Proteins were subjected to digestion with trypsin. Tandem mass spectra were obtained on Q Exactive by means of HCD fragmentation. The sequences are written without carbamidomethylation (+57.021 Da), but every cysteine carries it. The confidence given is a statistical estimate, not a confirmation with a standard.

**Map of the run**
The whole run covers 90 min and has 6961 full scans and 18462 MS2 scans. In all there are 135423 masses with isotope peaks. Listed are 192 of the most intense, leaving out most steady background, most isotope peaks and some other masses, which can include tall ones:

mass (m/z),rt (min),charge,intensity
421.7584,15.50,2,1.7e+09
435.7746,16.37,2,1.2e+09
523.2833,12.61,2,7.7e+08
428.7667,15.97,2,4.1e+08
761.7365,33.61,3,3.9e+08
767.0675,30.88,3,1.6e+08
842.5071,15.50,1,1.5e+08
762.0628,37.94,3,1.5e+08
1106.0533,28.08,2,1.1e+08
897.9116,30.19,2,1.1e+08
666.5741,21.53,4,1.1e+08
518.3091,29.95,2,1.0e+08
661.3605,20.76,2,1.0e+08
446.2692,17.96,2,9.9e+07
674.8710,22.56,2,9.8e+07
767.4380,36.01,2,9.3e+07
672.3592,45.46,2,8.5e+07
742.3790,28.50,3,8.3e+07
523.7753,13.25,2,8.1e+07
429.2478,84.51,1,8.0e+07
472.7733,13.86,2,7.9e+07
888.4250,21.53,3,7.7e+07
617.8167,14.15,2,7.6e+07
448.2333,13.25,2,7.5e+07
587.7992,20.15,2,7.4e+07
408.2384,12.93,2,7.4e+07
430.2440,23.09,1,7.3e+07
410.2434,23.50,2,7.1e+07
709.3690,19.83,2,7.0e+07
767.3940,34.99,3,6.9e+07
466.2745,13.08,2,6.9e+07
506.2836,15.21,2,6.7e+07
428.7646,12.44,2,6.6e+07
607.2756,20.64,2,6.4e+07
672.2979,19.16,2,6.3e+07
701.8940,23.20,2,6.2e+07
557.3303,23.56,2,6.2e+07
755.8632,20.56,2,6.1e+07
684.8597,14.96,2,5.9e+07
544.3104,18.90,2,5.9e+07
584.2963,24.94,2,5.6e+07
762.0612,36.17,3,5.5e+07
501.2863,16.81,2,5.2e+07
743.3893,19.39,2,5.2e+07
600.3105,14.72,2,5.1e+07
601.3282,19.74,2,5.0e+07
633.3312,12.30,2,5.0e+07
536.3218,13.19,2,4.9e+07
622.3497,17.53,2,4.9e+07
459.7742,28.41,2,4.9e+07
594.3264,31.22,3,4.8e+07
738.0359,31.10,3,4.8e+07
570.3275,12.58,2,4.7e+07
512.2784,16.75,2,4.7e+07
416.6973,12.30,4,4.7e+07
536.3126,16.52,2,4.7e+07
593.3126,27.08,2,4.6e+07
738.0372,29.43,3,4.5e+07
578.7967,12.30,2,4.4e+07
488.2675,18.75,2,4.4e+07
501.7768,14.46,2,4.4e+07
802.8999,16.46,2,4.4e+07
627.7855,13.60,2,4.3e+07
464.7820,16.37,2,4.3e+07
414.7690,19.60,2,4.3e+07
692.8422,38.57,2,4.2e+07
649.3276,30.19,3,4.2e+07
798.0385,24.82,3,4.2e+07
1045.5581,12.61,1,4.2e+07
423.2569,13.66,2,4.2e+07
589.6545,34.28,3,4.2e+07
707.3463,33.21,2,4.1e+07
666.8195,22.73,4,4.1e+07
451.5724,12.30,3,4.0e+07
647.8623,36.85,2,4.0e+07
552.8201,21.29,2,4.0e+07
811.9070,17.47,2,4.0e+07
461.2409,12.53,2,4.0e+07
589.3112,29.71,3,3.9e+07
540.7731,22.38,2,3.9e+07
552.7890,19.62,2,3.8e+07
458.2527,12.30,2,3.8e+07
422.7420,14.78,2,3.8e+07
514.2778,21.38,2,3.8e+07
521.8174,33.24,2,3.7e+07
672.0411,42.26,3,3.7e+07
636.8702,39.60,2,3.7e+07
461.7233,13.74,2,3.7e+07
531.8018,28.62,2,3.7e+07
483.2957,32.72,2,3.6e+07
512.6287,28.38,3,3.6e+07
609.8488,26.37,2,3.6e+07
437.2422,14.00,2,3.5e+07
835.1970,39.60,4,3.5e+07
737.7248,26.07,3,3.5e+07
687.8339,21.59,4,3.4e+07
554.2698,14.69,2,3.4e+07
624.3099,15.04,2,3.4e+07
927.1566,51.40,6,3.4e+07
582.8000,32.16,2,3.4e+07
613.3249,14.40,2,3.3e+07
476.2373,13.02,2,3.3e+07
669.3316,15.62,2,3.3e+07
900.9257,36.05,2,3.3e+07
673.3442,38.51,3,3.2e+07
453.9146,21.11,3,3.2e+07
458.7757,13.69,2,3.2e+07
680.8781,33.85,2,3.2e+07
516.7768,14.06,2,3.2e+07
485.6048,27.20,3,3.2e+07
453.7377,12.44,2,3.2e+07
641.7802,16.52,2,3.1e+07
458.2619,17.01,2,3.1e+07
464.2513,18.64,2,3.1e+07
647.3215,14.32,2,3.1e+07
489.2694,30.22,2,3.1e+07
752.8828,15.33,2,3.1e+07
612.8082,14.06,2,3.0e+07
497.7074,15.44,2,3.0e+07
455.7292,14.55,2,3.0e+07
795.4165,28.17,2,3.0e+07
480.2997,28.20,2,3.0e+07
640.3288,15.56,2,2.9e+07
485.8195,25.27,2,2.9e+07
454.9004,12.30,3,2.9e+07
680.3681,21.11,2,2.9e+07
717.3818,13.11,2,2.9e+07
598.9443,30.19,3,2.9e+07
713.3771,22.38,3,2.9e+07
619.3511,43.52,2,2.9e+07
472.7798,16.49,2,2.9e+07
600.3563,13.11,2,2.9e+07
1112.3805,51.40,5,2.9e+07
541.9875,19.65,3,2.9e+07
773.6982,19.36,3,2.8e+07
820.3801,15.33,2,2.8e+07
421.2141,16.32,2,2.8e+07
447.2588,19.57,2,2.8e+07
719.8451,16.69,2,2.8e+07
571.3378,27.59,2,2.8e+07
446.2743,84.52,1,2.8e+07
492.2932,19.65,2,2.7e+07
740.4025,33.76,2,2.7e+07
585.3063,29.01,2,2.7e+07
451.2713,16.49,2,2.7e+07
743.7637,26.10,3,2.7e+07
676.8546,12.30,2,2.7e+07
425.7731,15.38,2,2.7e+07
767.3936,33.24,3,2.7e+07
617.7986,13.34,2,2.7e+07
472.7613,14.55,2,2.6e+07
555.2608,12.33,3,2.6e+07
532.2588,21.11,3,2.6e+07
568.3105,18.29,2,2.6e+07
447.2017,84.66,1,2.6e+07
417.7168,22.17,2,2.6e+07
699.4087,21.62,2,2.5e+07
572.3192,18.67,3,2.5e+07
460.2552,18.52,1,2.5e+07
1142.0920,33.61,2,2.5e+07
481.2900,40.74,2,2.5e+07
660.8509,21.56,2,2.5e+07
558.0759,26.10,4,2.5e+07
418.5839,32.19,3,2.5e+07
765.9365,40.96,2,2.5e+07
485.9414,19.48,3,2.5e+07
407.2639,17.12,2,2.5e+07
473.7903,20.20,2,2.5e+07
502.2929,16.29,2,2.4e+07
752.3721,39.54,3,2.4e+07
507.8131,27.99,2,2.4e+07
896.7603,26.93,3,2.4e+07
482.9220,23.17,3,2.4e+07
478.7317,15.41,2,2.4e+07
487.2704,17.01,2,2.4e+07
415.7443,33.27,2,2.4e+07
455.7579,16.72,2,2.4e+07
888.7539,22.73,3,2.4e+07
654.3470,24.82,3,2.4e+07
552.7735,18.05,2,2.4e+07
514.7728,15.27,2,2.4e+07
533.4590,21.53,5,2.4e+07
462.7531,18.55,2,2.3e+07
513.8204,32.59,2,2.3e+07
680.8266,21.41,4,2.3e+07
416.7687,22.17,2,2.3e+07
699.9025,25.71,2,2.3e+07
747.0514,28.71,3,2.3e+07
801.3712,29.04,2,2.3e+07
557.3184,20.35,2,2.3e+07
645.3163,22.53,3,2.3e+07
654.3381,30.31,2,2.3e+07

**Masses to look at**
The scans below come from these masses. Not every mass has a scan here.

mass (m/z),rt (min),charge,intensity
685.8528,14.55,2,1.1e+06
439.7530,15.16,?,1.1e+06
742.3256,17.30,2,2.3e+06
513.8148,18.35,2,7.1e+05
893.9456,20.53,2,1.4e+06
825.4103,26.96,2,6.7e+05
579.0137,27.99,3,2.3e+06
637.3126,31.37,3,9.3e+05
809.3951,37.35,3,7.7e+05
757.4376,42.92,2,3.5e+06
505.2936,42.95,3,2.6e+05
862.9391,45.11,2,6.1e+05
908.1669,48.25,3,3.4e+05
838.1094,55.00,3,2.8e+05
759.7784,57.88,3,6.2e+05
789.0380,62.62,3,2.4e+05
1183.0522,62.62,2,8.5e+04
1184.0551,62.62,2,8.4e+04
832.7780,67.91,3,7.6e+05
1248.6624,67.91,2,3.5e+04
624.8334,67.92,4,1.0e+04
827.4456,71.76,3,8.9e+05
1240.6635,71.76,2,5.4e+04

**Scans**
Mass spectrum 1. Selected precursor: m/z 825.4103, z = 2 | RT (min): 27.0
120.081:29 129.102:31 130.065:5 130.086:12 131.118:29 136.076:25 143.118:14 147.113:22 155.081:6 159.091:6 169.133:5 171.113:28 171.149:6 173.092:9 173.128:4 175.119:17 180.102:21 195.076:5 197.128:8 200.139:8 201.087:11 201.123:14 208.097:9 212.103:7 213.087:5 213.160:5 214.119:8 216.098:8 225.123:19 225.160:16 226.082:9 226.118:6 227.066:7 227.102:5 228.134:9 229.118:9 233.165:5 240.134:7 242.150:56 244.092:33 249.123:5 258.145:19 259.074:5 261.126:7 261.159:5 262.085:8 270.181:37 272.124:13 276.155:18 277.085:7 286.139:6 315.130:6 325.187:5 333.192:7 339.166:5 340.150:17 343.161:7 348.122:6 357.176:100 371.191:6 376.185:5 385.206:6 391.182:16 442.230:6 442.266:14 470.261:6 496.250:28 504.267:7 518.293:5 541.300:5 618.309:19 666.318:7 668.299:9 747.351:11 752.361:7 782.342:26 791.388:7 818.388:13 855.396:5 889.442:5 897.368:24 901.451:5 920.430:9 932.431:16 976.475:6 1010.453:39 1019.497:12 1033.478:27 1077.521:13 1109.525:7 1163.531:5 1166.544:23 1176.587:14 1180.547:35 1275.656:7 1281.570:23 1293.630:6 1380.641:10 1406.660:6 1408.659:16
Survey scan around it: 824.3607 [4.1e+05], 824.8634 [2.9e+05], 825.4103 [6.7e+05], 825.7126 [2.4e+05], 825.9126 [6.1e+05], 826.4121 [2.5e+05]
Interpreted peaks: 136.076 immonium Y, 143.118 a2, 171.113 b2, 175.119 y1, 270.181 b3, 272.124 int(VDG), 343.161 int(IDN), 371.191 int(VVDG), 385.206 int(DGVI), 442.230 int(VIDN), 496.250 y4, 541.300 b6, 668.299 y6, 782.342 y7, 897.368 y8, 1010.453 y9, 1109.525 y10, 1166.544 y11, 1281.570 y12, 1380.641 y13
Ranking: {"GLVVDGVIDNGDGTYR": "firm"}

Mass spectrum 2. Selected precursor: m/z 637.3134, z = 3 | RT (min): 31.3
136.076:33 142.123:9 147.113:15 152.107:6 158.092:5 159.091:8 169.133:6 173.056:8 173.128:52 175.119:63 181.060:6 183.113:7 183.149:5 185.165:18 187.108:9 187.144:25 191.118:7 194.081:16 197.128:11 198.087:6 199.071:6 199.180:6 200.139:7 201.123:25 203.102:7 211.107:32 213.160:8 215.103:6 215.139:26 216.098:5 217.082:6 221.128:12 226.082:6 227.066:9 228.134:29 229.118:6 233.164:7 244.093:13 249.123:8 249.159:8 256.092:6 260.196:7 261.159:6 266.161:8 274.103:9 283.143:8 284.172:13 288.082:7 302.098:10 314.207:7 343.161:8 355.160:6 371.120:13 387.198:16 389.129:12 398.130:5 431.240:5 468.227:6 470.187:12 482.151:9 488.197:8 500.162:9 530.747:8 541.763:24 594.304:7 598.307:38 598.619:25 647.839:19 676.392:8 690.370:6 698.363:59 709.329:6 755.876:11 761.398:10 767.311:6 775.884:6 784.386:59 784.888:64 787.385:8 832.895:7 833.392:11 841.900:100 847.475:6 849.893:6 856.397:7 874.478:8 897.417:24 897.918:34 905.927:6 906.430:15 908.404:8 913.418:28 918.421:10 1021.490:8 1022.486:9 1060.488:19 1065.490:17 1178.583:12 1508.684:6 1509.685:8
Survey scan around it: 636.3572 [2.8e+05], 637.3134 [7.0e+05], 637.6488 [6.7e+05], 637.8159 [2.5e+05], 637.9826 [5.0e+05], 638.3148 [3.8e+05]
Interpreted peaks: 158.092 y1-NH3, 173.056 int(DG), 173.128 int(TV-CO), 175.119 y1, 183.113 int(TV-H2O), 185.165 int(VI-CO), 199.071 int(DT-H2O), 200.139 a2, 201.123 int(TV), 211.107 b2-NH3, 213.160 int(VI), 216.098 int(QD-CO), 217.082 int(DT), 228.134 b2, 233.164 int(IF-CO), 244.093 int(QD), 256.092 int(GDT-H2O), 261.159 int(IF), 274.103 int(GDT), 288.082 int(DGD), 314.207 int(TVI), 343.161 b3, 387.198 y3, 389.129 int(DGDT), 468.227 y7(2+), 541.763 y8(2+), 598.307 y9(2+), 647.839 y10(2+), 690.370 y5, 698.363 y11(2+), 755.876 y12(2+), 784.386 y13(2+), 784.888 y13(2+) M+1, 787.385 y6-NH3, 832.895 y14-H2O(2+), 833.392 y14-NH3(2+), 841.900 y14(2+), 897.417 y15-NH3(2+), 897.918 y15-NH3(2+) M+1, 905.927 y15(2+), 918.421 y7-NH3, 1065.490 y8-NH3, 1178.583 y9-NH3
Ranking: {"VQDGDTVIFMNFRPDR": "firm"}

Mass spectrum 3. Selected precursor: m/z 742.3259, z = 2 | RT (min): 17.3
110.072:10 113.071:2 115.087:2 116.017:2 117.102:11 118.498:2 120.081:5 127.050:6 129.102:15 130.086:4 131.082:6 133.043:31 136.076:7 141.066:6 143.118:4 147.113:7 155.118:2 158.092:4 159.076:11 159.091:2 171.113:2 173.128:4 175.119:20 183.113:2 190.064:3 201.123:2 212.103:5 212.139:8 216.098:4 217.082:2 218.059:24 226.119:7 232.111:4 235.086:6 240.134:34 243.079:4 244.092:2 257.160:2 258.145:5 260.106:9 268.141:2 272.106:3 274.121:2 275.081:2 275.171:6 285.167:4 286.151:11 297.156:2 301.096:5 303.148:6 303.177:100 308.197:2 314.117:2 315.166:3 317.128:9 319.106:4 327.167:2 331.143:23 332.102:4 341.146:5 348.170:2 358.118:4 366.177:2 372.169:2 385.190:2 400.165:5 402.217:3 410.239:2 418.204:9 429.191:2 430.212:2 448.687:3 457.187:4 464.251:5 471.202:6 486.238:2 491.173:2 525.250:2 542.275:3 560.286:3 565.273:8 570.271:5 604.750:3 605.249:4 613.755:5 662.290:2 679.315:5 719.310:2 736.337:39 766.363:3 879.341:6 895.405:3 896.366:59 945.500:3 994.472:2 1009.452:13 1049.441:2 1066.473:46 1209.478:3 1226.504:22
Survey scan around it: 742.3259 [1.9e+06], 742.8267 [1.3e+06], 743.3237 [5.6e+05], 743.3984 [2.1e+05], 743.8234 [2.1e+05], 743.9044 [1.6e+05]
Interpreted peaks: 120.081 immonium F, 131.082 a2, 133.043 immonium C(cam), 141.066 b2-H2O, 143.118 int(GL-CO), 158.092 y1-NH3, 159.076 b2, 171.113 int(GL), 173.128 int(TV-CO), 175.119 y1, 183.113 int(TV-H2O), 190.064 int(CG-CO), 201.123 int(TV), 216.098 int(DQ-CO), 218.059 int(CG), 232.111 int(VC-CO), 240.134 b3-H2O, 244.092 int(DQ), 258.145 b3, 260.106 int(VC), 274.121 int(LC), 285.167 y2-H2O, 286.151 y2-NH3, 303.177 y2, 317.128 int(VCG), 331.143 int(CGL), 332.102 int(CGN), 400.165 b4-H2O, 418.204 y3, 430.212 int(VCGL), 448.687 y7(2+), 457.187 b5-H2O, 491.173 int(CGLC), 565.273 y4, 570.271 b6-H2O, 604.750 y10-H2O(2+), 605.249 y10-H2O(2+) M+1, 613.755 y10(2+), 662.290 y5-NH3, 679.315 y5, 719.310 y6-NH3, 736.337 y6, 879.341 y7-NH3, 896.366 y7, 1009.452 y8, 1049.441 y9-NH3, 1066.473 y9, 1209.478 y10-NH3, 1226.504 y10
Ranking: {"GTVCGLCGNFDQR": "firm"}

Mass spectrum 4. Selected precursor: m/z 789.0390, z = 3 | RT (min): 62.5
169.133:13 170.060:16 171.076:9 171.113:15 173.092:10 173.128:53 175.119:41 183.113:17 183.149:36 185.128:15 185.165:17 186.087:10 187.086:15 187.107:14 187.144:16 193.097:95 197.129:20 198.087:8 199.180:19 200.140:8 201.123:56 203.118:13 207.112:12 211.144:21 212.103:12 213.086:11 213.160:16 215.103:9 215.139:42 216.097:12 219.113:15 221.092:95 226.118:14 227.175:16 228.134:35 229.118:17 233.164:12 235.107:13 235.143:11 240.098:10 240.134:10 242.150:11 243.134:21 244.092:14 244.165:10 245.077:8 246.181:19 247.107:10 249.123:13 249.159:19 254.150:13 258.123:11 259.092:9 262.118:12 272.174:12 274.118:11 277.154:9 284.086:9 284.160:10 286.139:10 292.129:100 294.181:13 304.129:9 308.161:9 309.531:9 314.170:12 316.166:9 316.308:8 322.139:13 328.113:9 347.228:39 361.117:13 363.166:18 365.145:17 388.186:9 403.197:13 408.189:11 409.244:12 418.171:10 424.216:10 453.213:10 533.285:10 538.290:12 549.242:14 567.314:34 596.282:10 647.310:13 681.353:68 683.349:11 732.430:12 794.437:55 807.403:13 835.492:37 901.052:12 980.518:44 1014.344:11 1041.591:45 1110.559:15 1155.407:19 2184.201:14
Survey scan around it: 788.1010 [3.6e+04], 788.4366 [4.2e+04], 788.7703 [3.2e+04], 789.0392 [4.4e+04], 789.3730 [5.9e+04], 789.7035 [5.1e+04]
Interpreted peaks: 193.097 a2, 221.092 b2, 246.181 y2, 274.118 b3-H2O, 284.160 y5(2+), 292.129 b3, 304.129 int(GYT-H2O), 322.139 int(GYT), 347.228 y3, 361.117 int(MDN), 363.166 b4, 549.242 b5, 567.314 y5, 681.353 y6, 794.437 y7, 980.518 y8
Ranking: {"GYAAWSLMDNFEWLNGYTVK": "firm"}

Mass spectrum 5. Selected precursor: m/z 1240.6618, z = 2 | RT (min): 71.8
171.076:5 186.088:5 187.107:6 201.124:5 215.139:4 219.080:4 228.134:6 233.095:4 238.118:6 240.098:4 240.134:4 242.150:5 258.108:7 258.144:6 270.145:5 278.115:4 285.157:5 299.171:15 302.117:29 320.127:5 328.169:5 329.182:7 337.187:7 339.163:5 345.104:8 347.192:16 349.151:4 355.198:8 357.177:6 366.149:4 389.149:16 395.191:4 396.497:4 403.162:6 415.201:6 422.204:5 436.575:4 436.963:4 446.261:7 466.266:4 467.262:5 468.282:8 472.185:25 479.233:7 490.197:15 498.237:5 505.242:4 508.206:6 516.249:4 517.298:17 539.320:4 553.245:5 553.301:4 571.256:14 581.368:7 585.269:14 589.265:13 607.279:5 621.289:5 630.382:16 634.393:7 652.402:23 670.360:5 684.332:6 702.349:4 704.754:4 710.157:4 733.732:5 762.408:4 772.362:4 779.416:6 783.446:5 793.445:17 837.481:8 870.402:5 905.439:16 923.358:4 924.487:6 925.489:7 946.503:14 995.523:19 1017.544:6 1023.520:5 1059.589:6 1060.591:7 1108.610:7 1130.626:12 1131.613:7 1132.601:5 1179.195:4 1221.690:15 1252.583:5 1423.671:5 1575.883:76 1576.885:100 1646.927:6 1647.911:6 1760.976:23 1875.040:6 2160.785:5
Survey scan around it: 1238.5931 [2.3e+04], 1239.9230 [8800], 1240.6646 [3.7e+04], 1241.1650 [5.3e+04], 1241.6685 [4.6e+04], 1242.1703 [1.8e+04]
Interpreted peaks: 187.107 b2, 240.134 int(APA), 242.150 int(AVA), 258.144 y2-H2O, 270.145 b3-H2O, 299.171 int(INA), 302.117 int(TSM-H2O), 320.127 int(TSM), 329.182 y3-H2O, 347.192 y3, 355.198 int(PASV), 357.177 b4-H2O, 366.149 int(AMY), 446.261 y4, 468.282 int(PASVL), 479.233 int(LAMY), 517.298 y5, 581.368 int(PASVLL), 589.265 b6-H2O, 607.279 b6, 630.382 y6, 702.349 b7-H2O, 793.445 y7, 905.439 b9, 924.487 y8, 925.489 y8 M+1, 995.523 y9, 1108.610 y10, 1221.690 y11, 1575.883 y15, 1576.885 y15 M+1, 1646.927 y16, 1760.976 y17
Ranking: {"VSTSMTINAPASVLLAMYIAVAEK": "firm"}

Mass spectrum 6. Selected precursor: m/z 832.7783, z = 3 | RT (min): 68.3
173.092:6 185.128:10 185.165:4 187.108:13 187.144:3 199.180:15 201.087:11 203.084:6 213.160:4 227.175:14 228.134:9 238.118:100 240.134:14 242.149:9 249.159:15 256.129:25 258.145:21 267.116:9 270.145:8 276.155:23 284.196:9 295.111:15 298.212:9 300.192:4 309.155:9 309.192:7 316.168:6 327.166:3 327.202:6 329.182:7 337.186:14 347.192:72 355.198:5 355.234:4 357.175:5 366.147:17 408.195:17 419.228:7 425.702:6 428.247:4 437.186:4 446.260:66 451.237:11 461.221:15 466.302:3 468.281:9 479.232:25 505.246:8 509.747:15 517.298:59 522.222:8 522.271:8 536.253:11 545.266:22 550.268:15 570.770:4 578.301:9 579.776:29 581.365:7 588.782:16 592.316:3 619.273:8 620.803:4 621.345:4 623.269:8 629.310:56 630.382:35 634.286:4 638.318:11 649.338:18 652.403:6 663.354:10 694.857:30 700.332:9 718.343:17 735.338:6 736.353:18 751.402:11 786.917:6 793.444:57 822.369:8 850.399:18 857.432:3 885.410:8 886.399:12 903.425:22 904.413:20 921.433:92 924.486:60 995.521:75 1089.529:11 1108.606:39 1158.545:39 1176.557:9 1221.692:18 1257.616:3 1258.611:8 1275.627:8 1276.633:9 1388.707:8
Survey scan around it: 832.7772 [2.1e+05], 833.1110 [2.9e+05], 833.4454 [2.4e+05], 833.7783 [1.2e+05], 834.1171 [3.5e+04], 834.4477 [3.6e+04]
Relative to scan 5, the neutral mass is about 16.00 Da heavier. Shared peaks include that scan's y4, y5, y6, y7, y8, y9, y10 and y11. Shifted by that mass: scan 5's b6 to 623.269, b9 to 921.433.
Interpreted peaks: 173.092 int(AE-CO), 185.128 int(LA), 185.165 int(VL-CO), 187.108 b2, 199.180 int(LL-CO), 201.087 int(AE), 203.084 int(AM), 213.160 int(VL), 227.175 int(LL), 228.134 int(IN), 238.118 int(PAS-H2O), 240.134 int(APA), 242.149 int(AVA), 256.129 int(PAS), 258.145 y2-H2O, 267.116 int(MY-CO), 270.145 b3-H2O, 276.155 y2, 284.196 int(IAV), 295.111 int(MY), 298.212 int(LLA), 300.192 int(SVL), 316.168 int(LAM), 327.166 int(APAS), 329.182 y3-H2O, 347.192 y3, 355.198 int(PASV), 355.234 int(IAVA), 357.175 b4-H2O, 366.147 int(AMY), 408.195 int(MYI), 428.247 y4-H2O, 446.260 y4, 468.281 int(PASVL), 479.232 int(LAMY), 517.298 y5, 522.222 b5, 581.365 int(PASVLL), 623.269 b6, 630.382 y6, 718.343 b7-H2O, 736.353 b7, 793.444 y7, 850.399 b8, 857.432 b9-CH4SO, 903.425 b9-H2O, 904.413 b9-NH3, 921.433 b9, 924.486 y8, 995.521 y9, 1089.529 b11, 1108.606 y10, 1158.545 b12-H2O, 1176.557 b12, 1221.692 y11, 1257.616 b13-H2O, 1275.627 b13, 1276.633 b13 M+1, 1388.707 b14
Ranking: {"VSTSM[+15.9949]TINAPASVLLAMYIAVAEK": "firm"}

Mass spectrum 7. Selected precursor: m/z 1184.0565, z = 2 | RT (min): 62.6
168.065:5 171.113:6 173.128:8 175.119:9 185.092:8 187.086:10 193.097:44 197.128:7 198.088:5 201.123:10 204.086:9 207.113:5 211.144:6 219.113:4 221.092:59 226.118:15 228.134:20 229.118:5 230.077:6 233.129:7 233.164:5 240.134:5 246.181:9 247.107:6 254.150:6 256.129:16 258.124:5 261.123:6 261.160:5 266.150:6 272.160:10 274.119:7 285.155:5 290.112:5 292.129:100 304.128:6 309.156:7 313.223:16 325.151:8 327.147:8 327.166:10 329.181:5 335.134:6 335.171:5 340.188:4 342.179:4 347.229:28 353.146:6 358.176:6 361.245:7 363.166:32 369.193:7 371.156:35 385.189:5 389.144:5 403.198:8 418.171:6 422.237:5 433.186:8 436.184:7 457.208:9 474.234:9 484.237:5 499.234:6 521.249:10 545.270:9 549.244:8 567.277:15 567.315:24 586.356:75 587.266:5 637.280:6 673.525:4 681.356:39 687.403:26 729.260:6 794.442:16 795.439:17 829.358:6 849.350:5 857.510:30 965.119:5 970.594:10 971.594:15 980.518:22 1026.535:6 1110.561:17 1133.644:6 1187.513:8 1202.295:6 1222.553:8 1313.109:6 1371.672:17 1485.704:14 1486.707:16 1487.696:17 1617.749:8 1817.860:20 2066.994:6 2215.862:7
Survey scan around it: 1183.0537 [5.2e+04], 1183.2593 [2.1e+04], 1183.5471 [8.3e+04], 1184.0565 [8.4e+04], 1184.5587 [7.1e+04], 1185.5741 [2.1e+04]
Interpreted peaks: 193.097 a2, 221.092 b2, 246.181 y2, 274.119 b3-H2O, 285.155 int(LNG), 292.129 b3, 335.134 int(NGY), 335.171 a4, 347.229 y3, 363.166 b4, 436.184 int(NGYT), 521.249 a5, 549.244 b5, 567.315 y5, 681.356 y6, 794.442 y7, 795.439 y7 M+1, 980.518 y8, 1371.672 y11, 1817.860 y15
Ranking: {"GYAAWSLMDN[+0.9840]FEWLNGYTVK with an M+1 precursor": "fair", "GYAAWSLMDNFEWLNGYTVK with an M+2 precursor": "speculative"}
A deamidated peptide is hard to tell from a heavier isotope of the unmodified one.

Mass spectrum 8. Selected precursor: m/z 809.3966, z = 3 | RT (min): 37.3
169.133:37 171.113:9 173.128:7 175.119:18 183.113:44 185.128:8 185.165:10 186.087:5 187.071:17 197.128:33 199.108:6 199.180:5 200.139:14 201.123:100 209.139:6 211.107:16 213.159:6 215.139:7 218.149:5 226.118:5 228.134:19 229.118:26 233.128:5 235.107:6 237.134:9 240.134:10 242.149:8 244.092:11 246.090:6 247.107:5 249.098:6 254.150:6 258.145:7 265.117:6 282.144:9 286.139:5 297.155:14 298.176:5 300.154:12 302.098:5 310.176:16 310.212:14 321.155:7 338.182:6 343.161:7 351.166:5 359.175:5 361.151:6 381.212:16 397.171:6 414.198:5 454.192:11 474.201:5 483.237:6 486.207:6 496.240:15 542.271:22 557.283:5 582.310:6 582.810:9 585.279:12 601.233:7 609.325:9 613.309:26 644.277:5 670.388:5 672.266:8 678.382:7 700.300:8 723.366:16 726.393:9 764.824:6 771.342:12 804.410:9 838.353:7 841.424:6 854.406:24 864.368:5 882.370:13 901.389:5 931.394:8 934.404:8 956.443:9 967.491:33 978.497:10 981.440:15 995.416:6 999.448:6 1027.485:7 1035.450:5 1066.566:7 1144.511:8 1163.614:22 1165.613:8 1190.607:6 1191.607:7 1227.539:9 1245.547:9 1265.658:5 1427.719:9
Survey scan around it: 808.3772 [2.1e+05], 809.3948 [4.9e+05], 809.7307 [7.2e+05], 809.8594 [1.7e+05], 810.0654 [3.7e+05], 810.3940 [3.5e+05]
Interpreted peaks: 201.123 a2, 211.107 b2-H2O, 229.118 b2, 244.092 int(ADG), 282.144 b3-H2O, 286.139 int(VAD), 298.176 int(TPV), 300.154 b3, 310.176 y2, 310.212 int(PVL), 343.161 int(NLD), 359.175 int(LMN), 381.212 y3, 397.171 b4-H2O, 414.198 int(NLDA), 454.192 b5-H2O, 474.201 int(MNLD), 486.207 int(GYQH), 496.240 y4, 582.310 y10(2+), 609.325 y5, 723.366 y6, 854.406 y7, 882.370 b8-H2O, 967.491 y8, 981.440 b9-H2O, 999.448 b9, 1066.566 y9, 1144.511 b10-H2O, 1163.614 y10, 1245.547 b11-H2O, 1427.719 y12
Ranking: {"EVADGYQHVYTPVLMNLDAYK": "firm"}

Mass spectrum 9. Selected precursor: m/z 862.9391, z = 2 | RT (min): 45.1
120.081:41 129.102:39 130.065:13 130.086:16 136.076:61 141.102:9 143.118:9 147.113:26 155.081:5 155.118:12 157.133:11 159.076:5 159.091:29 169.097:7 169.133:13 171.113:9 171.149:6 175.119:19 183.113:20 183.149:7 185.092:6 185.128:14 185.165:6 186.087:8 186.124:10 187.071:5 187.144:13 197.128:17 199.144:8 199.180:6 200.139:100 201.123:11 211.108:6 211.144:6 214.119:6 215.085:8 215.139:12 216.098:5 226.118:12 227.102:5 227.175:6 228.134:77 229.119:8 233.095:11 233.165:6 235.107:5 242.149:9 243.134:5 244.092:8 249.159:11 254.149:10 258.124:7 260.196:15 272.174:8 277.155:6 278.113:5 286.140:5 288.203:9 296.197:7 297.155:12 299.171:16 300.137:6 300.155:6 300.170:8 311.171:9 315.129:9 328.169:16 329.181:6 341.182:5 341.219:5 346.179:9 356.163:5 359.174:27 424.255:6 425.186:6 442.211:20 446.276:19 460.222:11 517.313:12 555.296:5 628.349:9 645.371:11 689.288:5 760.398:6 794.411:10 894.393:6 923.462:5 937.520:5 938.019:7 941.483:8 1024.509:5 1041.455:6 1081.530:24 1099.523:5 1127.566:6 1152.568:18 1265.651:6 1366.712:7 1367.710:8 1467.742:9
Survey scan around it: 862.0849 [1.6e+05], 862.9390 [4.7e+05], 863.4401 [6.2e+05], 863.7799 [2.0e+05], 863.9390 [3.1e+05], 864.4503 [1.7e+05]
Interpreted peaks: 129.102 y1-H2O, 130.086 y1-NH3, 136.076 immonium Y, 147.113 y1, 157.133 int(LA-CO), 159.076 int(GT), 159.091 immonium W, 185.128 int(LA), 187.144 int(TL-CO), 197.128 int(TL-H2O), 200.139 a2, 211.108 b2-NH3, 215.085 int(MT-H2O), 215.139 int(TL), 216.098 int(DQ-CO), 228.134 b2, 233.095 int(MT), 242.149 int(LAG), 244.092 int(DQ), 258.124 int(AW), 260.196 y2, 272.174 int(WL-CO), 300.170 int(WL), 315.129 int(DQA), 328.169 int(LMT-H2O), 346.179 int(LMT), 359.174 b3, 442.211 b4-H2O, 446.276 y3, 460.222 b4, 517.313 y4, 555.296 b5-H2O, 628.349 y5-NH3, 645.371 y5, 760.398 y6, 923.462 y7, 1024.509 y8, 1081.530 y9, 1152.568 y10, 1265.651 y11
Ranking: {"NLMTLAGTYDQAWLK": "firm"}

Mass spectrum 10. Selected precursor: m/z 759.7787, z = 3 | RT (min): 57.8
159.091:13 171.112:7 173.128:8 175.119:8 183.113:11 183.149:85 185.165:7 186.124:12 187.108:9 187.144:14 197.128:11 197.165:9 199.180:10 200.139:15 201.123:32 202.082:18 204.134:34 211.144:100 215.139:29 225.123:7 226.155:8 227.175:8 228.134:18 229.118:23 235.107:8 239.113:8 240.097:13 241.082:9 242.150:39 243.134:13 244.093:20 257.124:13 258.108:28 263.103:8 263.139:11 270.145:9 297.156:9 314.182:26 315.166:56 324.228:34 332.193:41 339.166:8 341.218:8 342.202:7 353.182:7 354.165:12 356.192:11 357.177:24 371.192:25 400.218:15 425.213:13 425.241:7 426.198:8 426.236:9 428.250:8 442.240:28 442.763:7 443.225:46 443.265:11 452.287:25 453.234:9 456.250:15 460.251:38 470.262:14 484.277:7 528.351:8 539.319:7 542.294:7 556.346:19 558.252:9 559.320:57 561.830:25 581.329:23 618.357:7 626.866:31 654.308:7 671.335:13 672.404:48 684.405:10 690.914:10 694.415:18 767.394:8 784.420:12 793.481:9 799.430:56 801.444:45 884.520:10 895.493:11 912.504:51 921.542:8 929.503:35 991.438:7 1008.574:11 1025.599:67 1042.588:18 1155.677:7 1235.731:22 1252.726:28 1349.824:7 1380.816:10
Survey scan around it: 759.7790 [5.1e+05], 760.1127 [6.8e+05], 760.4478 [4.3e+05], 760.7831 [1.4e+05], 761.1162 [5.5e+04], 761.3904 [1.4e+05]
Interpreted peaks: 173.128 int(IS-CO), 183.113 int(IS-H2O), 183.149 int(LP-CO), 186.124 y2-H2O, 187.108 y2-NH3, 199.180 int(IL-CO), 200.139 int(NI-CO), 201.123 int(IS), 202.082 int(SN), 204.134 y2, 211.144 int(LP), 215.139 int(EI-CO), 225.123 int(EI-H2O), 227.175 int(IL), 228.134 int(NI), 229.118 int(DI), 240.097 int(QE-H2O), 242.150 int(IQ), 243.134 int(EI), 244.093 int(QD), 257.124 int(QQ), 258.108 int(QE), 314.182 y3-H2O, 315.166 y3-NH3, 324.228 int(ILP), 332.193 y3, 341.218 int(IVQ), 342.202 int(DIL), 353.182 int(LQE-H2O), 356.192 int(NIQ), 357.177 int(IQD), 371.192 int(LQE), 400.218 b7(2+), 426.236 b4-NH3, 428.250 int(ISNI), 442.240 y4-H2O, 443.225 y4-NH3, 443.265 b4, 452.287 int(PLLQ), 456.250 y8-H2O(2+), 460.251 y4, 470.262 int(IQDI), 484.277 int(LLQE), 528.351 a5, 539.319 b5-NH3, 542.294 y5-NH3, 556.346 b5, 559.320 y5, 561.830 b10(2+), 581.329 int(PLLQE), 618.357 y11-NH3(2+), 626.866 y11(2+), 672.404 y6, 684.405 b6, 694.415 int(PLLQEI), 784.420 y7-NH3, 799.430 b7, 801.444 y7, 895.493 b8-NH3, 929.503 y8, 1008.574 b9-NH3, 1025.599 b9, 1042.588 y9, 1155.677 y10, 1235.731 b11, 1252.726 y11
Ranking: {"KISNIQDILPLLQEIVQQGK": "firm"}

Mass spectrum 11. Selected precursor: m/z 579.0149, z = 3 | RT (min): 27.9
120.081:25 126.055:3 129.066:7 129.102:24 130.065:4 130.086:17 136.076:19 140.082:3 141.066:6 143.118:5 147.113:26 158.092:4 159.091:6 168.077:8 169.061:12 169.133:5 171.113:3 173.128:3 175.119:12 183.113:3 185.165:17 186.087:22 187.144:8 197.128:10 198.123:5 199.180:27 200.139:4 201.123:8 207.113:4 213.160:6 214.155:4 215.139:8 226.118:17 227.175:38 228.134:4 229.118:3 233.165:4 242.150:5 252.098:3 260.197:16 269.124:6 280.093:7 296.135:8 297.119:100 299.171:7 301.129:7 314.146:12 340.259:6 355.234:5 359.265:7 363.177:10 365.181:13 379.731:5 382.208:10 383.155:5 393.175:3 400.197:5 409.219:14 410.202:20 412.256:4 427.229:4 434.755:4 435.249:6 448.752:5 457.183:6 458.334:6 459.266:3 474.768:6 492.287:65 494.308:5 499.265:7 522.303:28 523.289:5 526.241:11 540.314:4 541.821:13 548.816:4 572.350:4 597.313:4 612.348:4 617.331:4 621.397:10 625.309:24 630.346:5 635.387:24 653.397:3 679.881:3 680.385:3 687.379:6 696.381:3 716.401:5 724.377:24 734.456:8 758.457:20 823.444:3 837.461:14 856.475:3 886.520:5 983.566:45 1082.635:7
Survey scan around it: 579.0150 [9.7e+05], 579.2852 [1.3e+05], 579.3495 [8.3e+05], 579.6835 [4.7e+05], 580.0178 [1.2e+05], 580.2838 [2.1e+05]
Interpreted peaks: none
Ranking: no reliable match

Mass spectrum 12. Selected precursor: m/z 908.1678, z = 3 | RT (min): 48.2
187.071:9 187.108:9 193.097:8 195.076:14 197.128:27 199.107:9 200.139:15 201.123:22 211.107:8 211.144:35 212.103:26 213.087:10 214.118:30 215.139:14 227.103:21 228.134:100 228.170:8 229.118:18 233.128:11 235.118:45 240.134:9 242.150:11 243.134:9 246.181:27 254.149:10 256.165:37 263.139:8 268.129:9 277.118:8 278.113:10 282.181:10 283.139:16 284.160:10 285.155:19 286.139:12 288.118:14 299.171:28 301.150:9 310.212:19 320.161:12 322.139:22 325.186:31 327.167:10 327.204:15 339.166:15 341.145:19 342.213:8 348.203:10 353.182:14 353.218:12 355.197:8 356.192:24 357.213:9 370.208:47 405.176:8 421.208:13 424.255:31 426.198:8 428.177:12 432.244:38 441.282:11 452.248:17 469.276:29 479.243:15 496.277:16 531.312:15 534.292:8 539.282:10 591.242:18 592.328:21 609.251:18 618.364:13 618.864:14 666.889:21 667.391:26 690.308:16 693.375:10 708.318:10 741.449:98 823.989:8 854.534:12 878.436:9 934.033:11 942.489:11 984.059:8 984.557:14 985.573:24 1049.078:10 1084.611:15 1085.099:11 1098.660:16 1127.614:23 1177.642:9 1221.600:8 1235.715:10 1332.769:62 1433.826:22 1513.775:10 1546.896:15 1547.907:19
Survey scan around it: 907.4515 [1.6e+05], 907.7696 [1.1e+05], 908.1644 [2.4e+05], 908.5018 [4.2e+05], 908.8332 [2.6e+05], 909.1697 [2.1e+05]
Interpreted peaks: 228.170 a3, 246.181 y2, 256.165 b3, 268.129 int(VGE-H2O), 283.139 int(NVS-H2O), 286.139 int(VGE), 288.118 int(SAE), 299.171 int(ALN), 301.150 int(NVS), 310.212 int(PLV), 320.161 int(GYV), 322.139 int(TGY), 327.204 int(LNV), 342.213 a4, 348.203 int(PHI), 353.182 b4-NH3, 357.213 y3-H2O, 370.208 b4, 421.208 int(TGYV), 432.244 y4, 441.282 a5, 452.248 b5-NH3, 469.276 b5, 479.243 int(PHIM), 496.277 int(PLVGE), 531.312 y5, 539.282 b6-NH3, 592.328 int(PHIMI), 618.364 y11(2+), 618.864 y11(2+) M+1, 666.889 y12(2+), 667.391 y12(2+) M+1, 741.449 y7, 854.534 y8, 984.059 y18(2+), 984.557 y18(2+) M+1, 985.573 y9, 1098.660 y10, 1127.614 y21(2+), 1235.715 y11, 1332.769 y12, 1433.826 y13, 1546.896 y14, 1547.907 y14 M+1
Ranking: {"AALNVSAETGYVITPHIMIPLVGEVK": "firm"}

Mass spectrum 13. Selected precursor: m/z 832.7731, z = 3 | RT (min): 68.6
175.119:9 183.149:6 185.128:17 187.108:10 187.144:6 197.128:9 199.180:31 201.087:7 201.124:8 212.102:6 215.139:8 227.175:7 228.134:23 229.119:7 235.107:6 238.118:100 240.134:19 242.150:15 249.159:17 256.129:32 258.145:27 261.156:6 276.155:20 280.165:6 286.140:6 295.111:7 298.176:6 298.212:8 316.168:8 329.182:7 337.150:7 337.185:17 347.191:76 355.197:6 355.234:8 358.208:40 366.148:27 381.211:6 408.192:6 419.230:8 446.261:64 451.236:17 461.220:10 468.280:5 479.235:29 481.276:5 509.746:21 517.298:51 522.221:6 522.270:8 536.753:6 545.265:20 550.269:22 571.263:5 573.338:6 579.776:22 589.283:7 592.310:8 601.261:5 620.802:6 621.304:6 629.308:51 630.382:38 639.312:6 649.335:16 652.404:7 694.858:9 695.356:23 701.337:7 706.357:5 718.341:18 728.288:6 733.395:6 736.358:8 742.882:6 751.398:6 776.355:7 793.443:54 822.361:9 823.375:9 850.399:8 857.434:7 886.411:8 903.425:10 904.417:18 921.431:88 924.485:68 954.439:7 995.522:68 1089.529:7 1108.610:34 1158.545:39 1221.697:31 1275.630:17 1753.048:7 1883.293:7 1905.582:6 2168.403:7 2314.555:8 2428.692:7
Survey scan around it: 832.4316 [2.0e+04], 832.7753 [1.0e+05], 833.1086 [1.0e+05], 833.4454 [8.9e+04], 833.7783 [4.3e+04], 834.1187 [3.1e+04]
The same precursor as scan 6 and at about the same time. Shared peaks include that scan's y4, y5, y6, y7, y8, y9, y10 and y11.
Interpreted peaks: 185.128 int(LA), 187.108 b2, 187.144 int(TI-CO), 197.128 int(TI-H2O), 199.180 int(LL-CO), 201.087 int(AE), 215.139 int(TI), 227.175 int(LL), 228.134 int(IN), 238.118 int(PAS-H2O), 240.134 int(APA), 242.150 int(AVA), 256.129 int(PAS), 258.145 y2-H2O, 276.155 y2, 295.111 int(MY), 298.212 int(LLA), 316.168 int(LAM), 329.182 y3-H2O, 347.191 y3, 355.197 int(PASV), 355.234 int(IAVA), 366.148 int(AMY), 408.192 int(MYI), 446.261 y4, 468.280 int(PASVL), 479.235 int(LAMY), 517.298 y5, 522.221 b5, 630.382 y6, 718.341 b7-H2O, 736.358 b7, 793.443 y7, 850.399 b8, 857.434 b9-CH4SO, 903.425 b9-H2O, 904.417 b9-NH3, 921.431 b9, 924.485 y8, 995.522 y9, 1089.529 b11, 1108.610 y10, 1158.545 b12-H2O, 1221.697 y11, 1275.630 b13
Ranking: {"VSTSM[+15.9949]TINAPASVLLAMYIAVAEK": "firm"}

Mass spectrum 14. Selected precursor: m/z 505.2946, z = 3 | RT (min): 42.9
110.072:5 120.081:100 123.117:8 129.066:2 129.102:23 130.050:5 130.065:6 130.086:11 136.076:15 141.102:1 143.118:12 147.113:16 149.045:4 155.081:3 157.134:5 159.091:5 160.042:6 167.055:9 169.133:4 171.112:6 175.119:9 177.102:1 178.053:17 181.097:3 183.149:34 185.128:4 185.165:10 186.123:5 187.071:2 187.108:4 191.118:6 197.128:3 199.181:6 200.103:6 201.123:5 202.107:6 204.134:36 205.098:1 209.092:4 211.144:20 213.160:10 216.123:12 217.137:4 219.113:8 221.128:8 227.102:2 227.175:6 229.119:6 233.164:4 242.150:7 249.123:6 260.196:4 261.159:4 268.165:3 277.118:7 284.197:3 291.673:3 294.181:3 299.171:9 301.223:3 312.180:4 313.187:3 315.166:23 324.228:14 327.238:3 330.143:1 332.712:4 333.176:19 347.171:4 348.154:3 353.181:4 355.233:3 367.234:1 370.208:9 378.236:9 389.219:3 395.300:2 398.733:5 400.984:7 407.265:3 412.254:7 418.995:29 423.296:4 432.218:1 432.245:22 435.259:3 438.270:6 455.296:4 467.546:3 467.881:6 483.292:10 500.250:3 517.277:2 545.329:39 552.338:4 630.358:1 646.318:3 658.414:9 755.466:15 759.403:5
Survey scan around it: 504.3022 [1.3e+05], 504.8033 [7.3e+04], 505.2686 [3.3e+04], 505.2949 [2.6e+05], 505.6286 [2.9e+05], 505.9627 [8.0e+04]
Interpreted peaks: 120.081 immonium F, 129.102 y1-H2O, 130.086 y1-NH3, 143.118 a2, 147.113 y1, 171.112 b2, 183.149 int(PI-CO), 185.165 int(LV-CO), 186.123 y2-H2O, 187.071 int(EG), 187.108 y2-NH3, 191.118 int(AF-CO), 199.181 int(IL-CO), 200.103 int(QA), 201.123 int(VE-CO), 204.134 y2, 209.092 int(EP-H2O), 211.144 int(PI), 213.160 int(LV), 219.113 int(AF), 227.102 int(EP), 227.175 int(IL), 229.119 int(VE), 242.150 int(IQ), 249.123 int(FE-CO), 277.118 int(FE), 284.197 b3, 299.171 int(GIQ), 313.187 int(IQA), 315.166 y3-H2O, 324.228 int(PIL), 330.143 int(AFE-H2O), 333.176 y3, 347.171 int(QAF), 348.154 int(AFE), 370.208 int(GIQA), 378.236 y7(2+), 412.254 b4, 423.296 int(PILV), 432.245 y4, 455.296 a5, 483.292 b5, 545.329 y5, 552.338 int(PILVE), 630.358 b6, 658.414 y6, 755.466 y7, 759.403 b7
Ranking: {"LGIQAFEPILVEGK": "firm"}

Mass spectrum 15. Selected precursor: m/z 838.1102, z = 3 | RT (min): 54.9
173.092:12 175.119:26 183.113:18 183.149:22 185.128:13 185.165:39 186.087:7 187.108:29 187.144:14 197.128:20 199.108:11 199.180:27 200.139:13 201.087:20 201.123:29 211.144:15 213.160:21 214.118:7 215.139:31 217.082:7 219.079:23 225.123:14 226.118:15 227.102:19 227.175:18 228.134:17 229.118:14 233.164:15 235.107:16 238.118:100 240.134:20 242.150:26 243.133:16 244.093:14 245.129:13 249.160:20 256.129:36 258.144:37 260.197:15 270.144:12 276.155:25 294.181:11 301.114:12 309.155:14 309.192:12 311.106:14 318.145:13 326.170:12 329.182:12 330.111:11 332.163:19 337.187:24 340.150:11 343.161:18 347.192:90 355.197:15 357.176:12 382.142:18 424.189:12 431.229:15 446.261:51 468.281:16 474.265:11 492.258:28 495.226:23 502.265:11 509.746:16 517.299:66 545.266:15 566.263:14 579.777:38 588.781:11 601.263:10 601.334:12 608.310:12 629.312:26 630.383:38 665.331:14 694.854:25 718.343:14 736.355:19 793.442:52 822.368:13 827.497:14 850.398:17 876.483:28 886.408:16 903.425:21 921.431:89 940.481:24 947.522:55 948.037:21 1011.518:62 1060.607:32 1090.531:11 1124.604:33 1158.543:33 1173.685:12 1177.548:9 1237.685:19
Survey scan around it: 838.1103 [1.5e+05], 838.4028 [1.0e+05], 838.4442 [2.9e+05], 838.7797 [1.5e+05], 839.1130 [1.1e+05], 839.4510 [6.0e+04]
Relative to scan 6, the neutral mass is about 16.00 Da heavier. Recurring here: that scan's b8, b9, y2, y3, y4, y5, y6 and y7. Shifted by that mass: scan 6's y8 to 940.481, y9 to 1011.518, y10 to 1124.604, y11 to 1237.685.
Interpreted peaks: 187.108 b2, 238.118 int(PAS-H2O), 240.134 int(APA), 242.150 int(AVA), 256.129 int(PAS), 258.144 y2-H2O, 270.144 b3-H2O, 276.155 y2, 329.182 y3-H2O, 332.163 int(LAM[+15.9949]), 347.192 y3, 355.197 int(PASV), 357.176 b4-H2O, 382.142 int(AM[+15.9949]Y), 424.189 int(M[+15.9949]YI), 446.261 y4, 468.281 int(PASVL), 495.226 int(LAM[+15.9949]Y), 517.299 y5, 630.383 y6, 718.343 b7-H2O, 736.355 b7, 793.442 y7, 850.398 b8, 876.483 y8-CH4SO, 903.425 b9-H2O, 921.431 b9, 940.481 y8, 947.522 y9-CH4SO, 1011.518 y9, 1060.607 y10-CH4SO, 1124.604 y10, 1158.543 b12-H2O, 1173.685 y11-CH4SO, 1237.685 y11
Ranking: {"VSTSM[+15.9949]TINAPASVLLAM[+15.9949]YIAVAEK": "firm"}

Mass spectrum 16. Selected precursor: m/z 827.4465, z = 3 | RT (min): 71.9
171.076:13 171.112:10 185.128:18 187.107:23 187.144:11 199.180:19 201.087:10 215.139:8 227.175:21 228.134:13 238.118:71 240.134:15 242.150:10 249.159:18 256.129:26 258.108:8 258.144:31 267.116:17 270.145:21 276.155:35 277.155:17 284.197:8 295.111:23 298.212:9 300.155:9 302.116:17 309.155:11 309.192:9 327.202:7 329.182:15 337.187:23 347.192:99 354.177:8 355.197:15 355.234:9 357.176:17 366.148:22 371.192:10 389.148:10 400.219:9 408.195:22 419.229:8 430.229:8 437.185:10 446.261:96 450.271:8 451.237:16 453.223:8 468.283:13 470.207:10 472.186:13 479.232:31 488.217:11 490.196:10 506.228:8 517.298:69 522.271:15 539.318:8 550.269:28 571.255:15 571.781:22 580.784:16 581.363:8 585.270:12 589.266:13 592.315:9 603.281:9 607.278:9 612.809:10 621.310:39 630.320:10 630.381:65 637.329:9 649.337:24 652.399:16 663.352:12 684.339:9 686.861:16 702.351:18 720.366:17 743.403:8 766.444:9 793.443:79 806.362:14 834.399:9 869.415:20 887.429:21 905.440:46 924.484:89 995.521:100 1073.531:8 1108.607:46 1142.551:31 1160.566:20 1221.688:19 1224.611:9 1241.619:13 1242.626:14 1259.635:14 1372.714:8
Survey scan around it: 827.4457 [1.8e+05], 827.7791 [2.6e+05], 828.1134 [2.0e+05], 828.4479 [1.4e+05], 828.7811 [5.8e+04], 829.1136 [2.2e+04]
The same neutral mass as scan 5, at another charge and at about the same time. Shared peaks include that scan's y4, y5, y6, y7, y8, y9, y10 and y11.
Interpreted peaks: 171.112 int(AV), 185.128 int(LA), 187.107 b2, 187.144 int(TI-CO), 199.180 int(LL-CO), 201.087 int(AE), 215.139 int(TI), 227.175 int(LL), 228.134 int(IN), 238.118 int(PAS-H2O), 240.134 int(APA), 242.150 int(AVA), 249.159 int(YI-CO), 256.129 int(PAS), 258.144 y2-H2O, 267.116 int(MY-CO), 270.145 b3-H2O, 276.155 y2, 277.155 int(YI), 284.197 int(IAV), 295.111 int(MY), 298.212 int(LLA), 300.155 int(VAE), 329.182 y3-H2O, 347.192 y3, 354.177 int(NAPA), 355.197 int(PASV), 355.234 int(IAVA), 357.176 b4-H2O, 366.148 int(AMY), 371.192 int(AVAE), 400.219 int(TINA), 408.195 int(MYI), 446.261 y4, 468.283 int(PASVL), 479.232 int(LAMY), 488.217 b5-H2O, 506.228 b5, 517.298 y5, 581.363 int(PASVLL), 589.266 b6-H2O, 607.278 b6, 630.381 y6, 702.351 b7-H2O, 720.366 b7, 793.443 y7, 834.399 b8, 887.429 b9-H2O, 905.440 b9, 924.484 y8, 995.521 y9, 1073.531 b11, 1108.607 y10, 1142.551 b12-H2O, 1160.566 b12, 1221.688 y11, 1241.619 b13-H2O, 1242.626 b13-H2O M+1, 1259.635 b13, 1372.714 b14
Ranking: {"VSTSMTINAPASVLLAMYIAVAEK": "firm"}

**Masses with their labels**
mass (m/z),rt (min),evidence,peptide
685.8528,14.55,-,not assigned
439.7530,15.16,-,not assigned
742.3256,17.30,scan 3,GTVCGLCGNFDQR
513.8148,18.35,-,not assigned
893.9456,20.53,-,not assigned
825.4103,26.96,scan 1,GLVVDGVIDNGDGTYR
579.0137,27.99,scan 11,not assigned
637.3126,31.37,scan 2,VQDGDTVIFMNFRPDR
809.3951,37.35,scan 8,EVADGYQHVYTPVLMNLDAYK
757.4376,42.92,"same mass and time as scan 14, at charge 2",LGIQAFEPILVEGK
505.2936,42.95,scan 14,LGIQAFEPILVEGK
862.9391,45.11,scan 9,NLMTLAGTYDQAWLK
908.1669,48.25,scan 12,AALNVSAETGYVITPHIMIPLVGEVK
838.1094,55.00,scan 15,VSTSM[+15.9949]TINAPASVLLAM[+15.9949]YIAVAEK
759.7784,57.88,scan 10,KISNIQDILPLLQEIVQQGK
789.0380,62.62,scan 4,GYAAWSLMDNFEWLNGYTVK
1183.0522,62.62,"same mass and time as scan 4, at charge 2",GYAAWSLMDNFEWLNGYTVK
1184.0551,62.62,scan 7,GYAAWSLMDN[+0.9840]FEWLNGYTVK with an M+1 precursor (uncertain)
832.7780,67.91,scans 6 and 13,VSTSM[+15.9949]TINAPASVLLAMYIAVAEK
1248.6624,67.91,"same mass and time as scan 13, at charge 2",VSTSM[+15.9949]TINAPASVLLAMYIAVAEK
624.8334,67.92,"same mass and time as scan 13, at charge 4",VSTSM[+15.9949]TINAPASVLLAMYIAVAEK
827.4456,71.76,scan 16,VSTSMTINAPASVLLAMYIAVAEK
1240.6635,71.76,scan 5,VSTSMTINAPASVLLAMYIAVAEK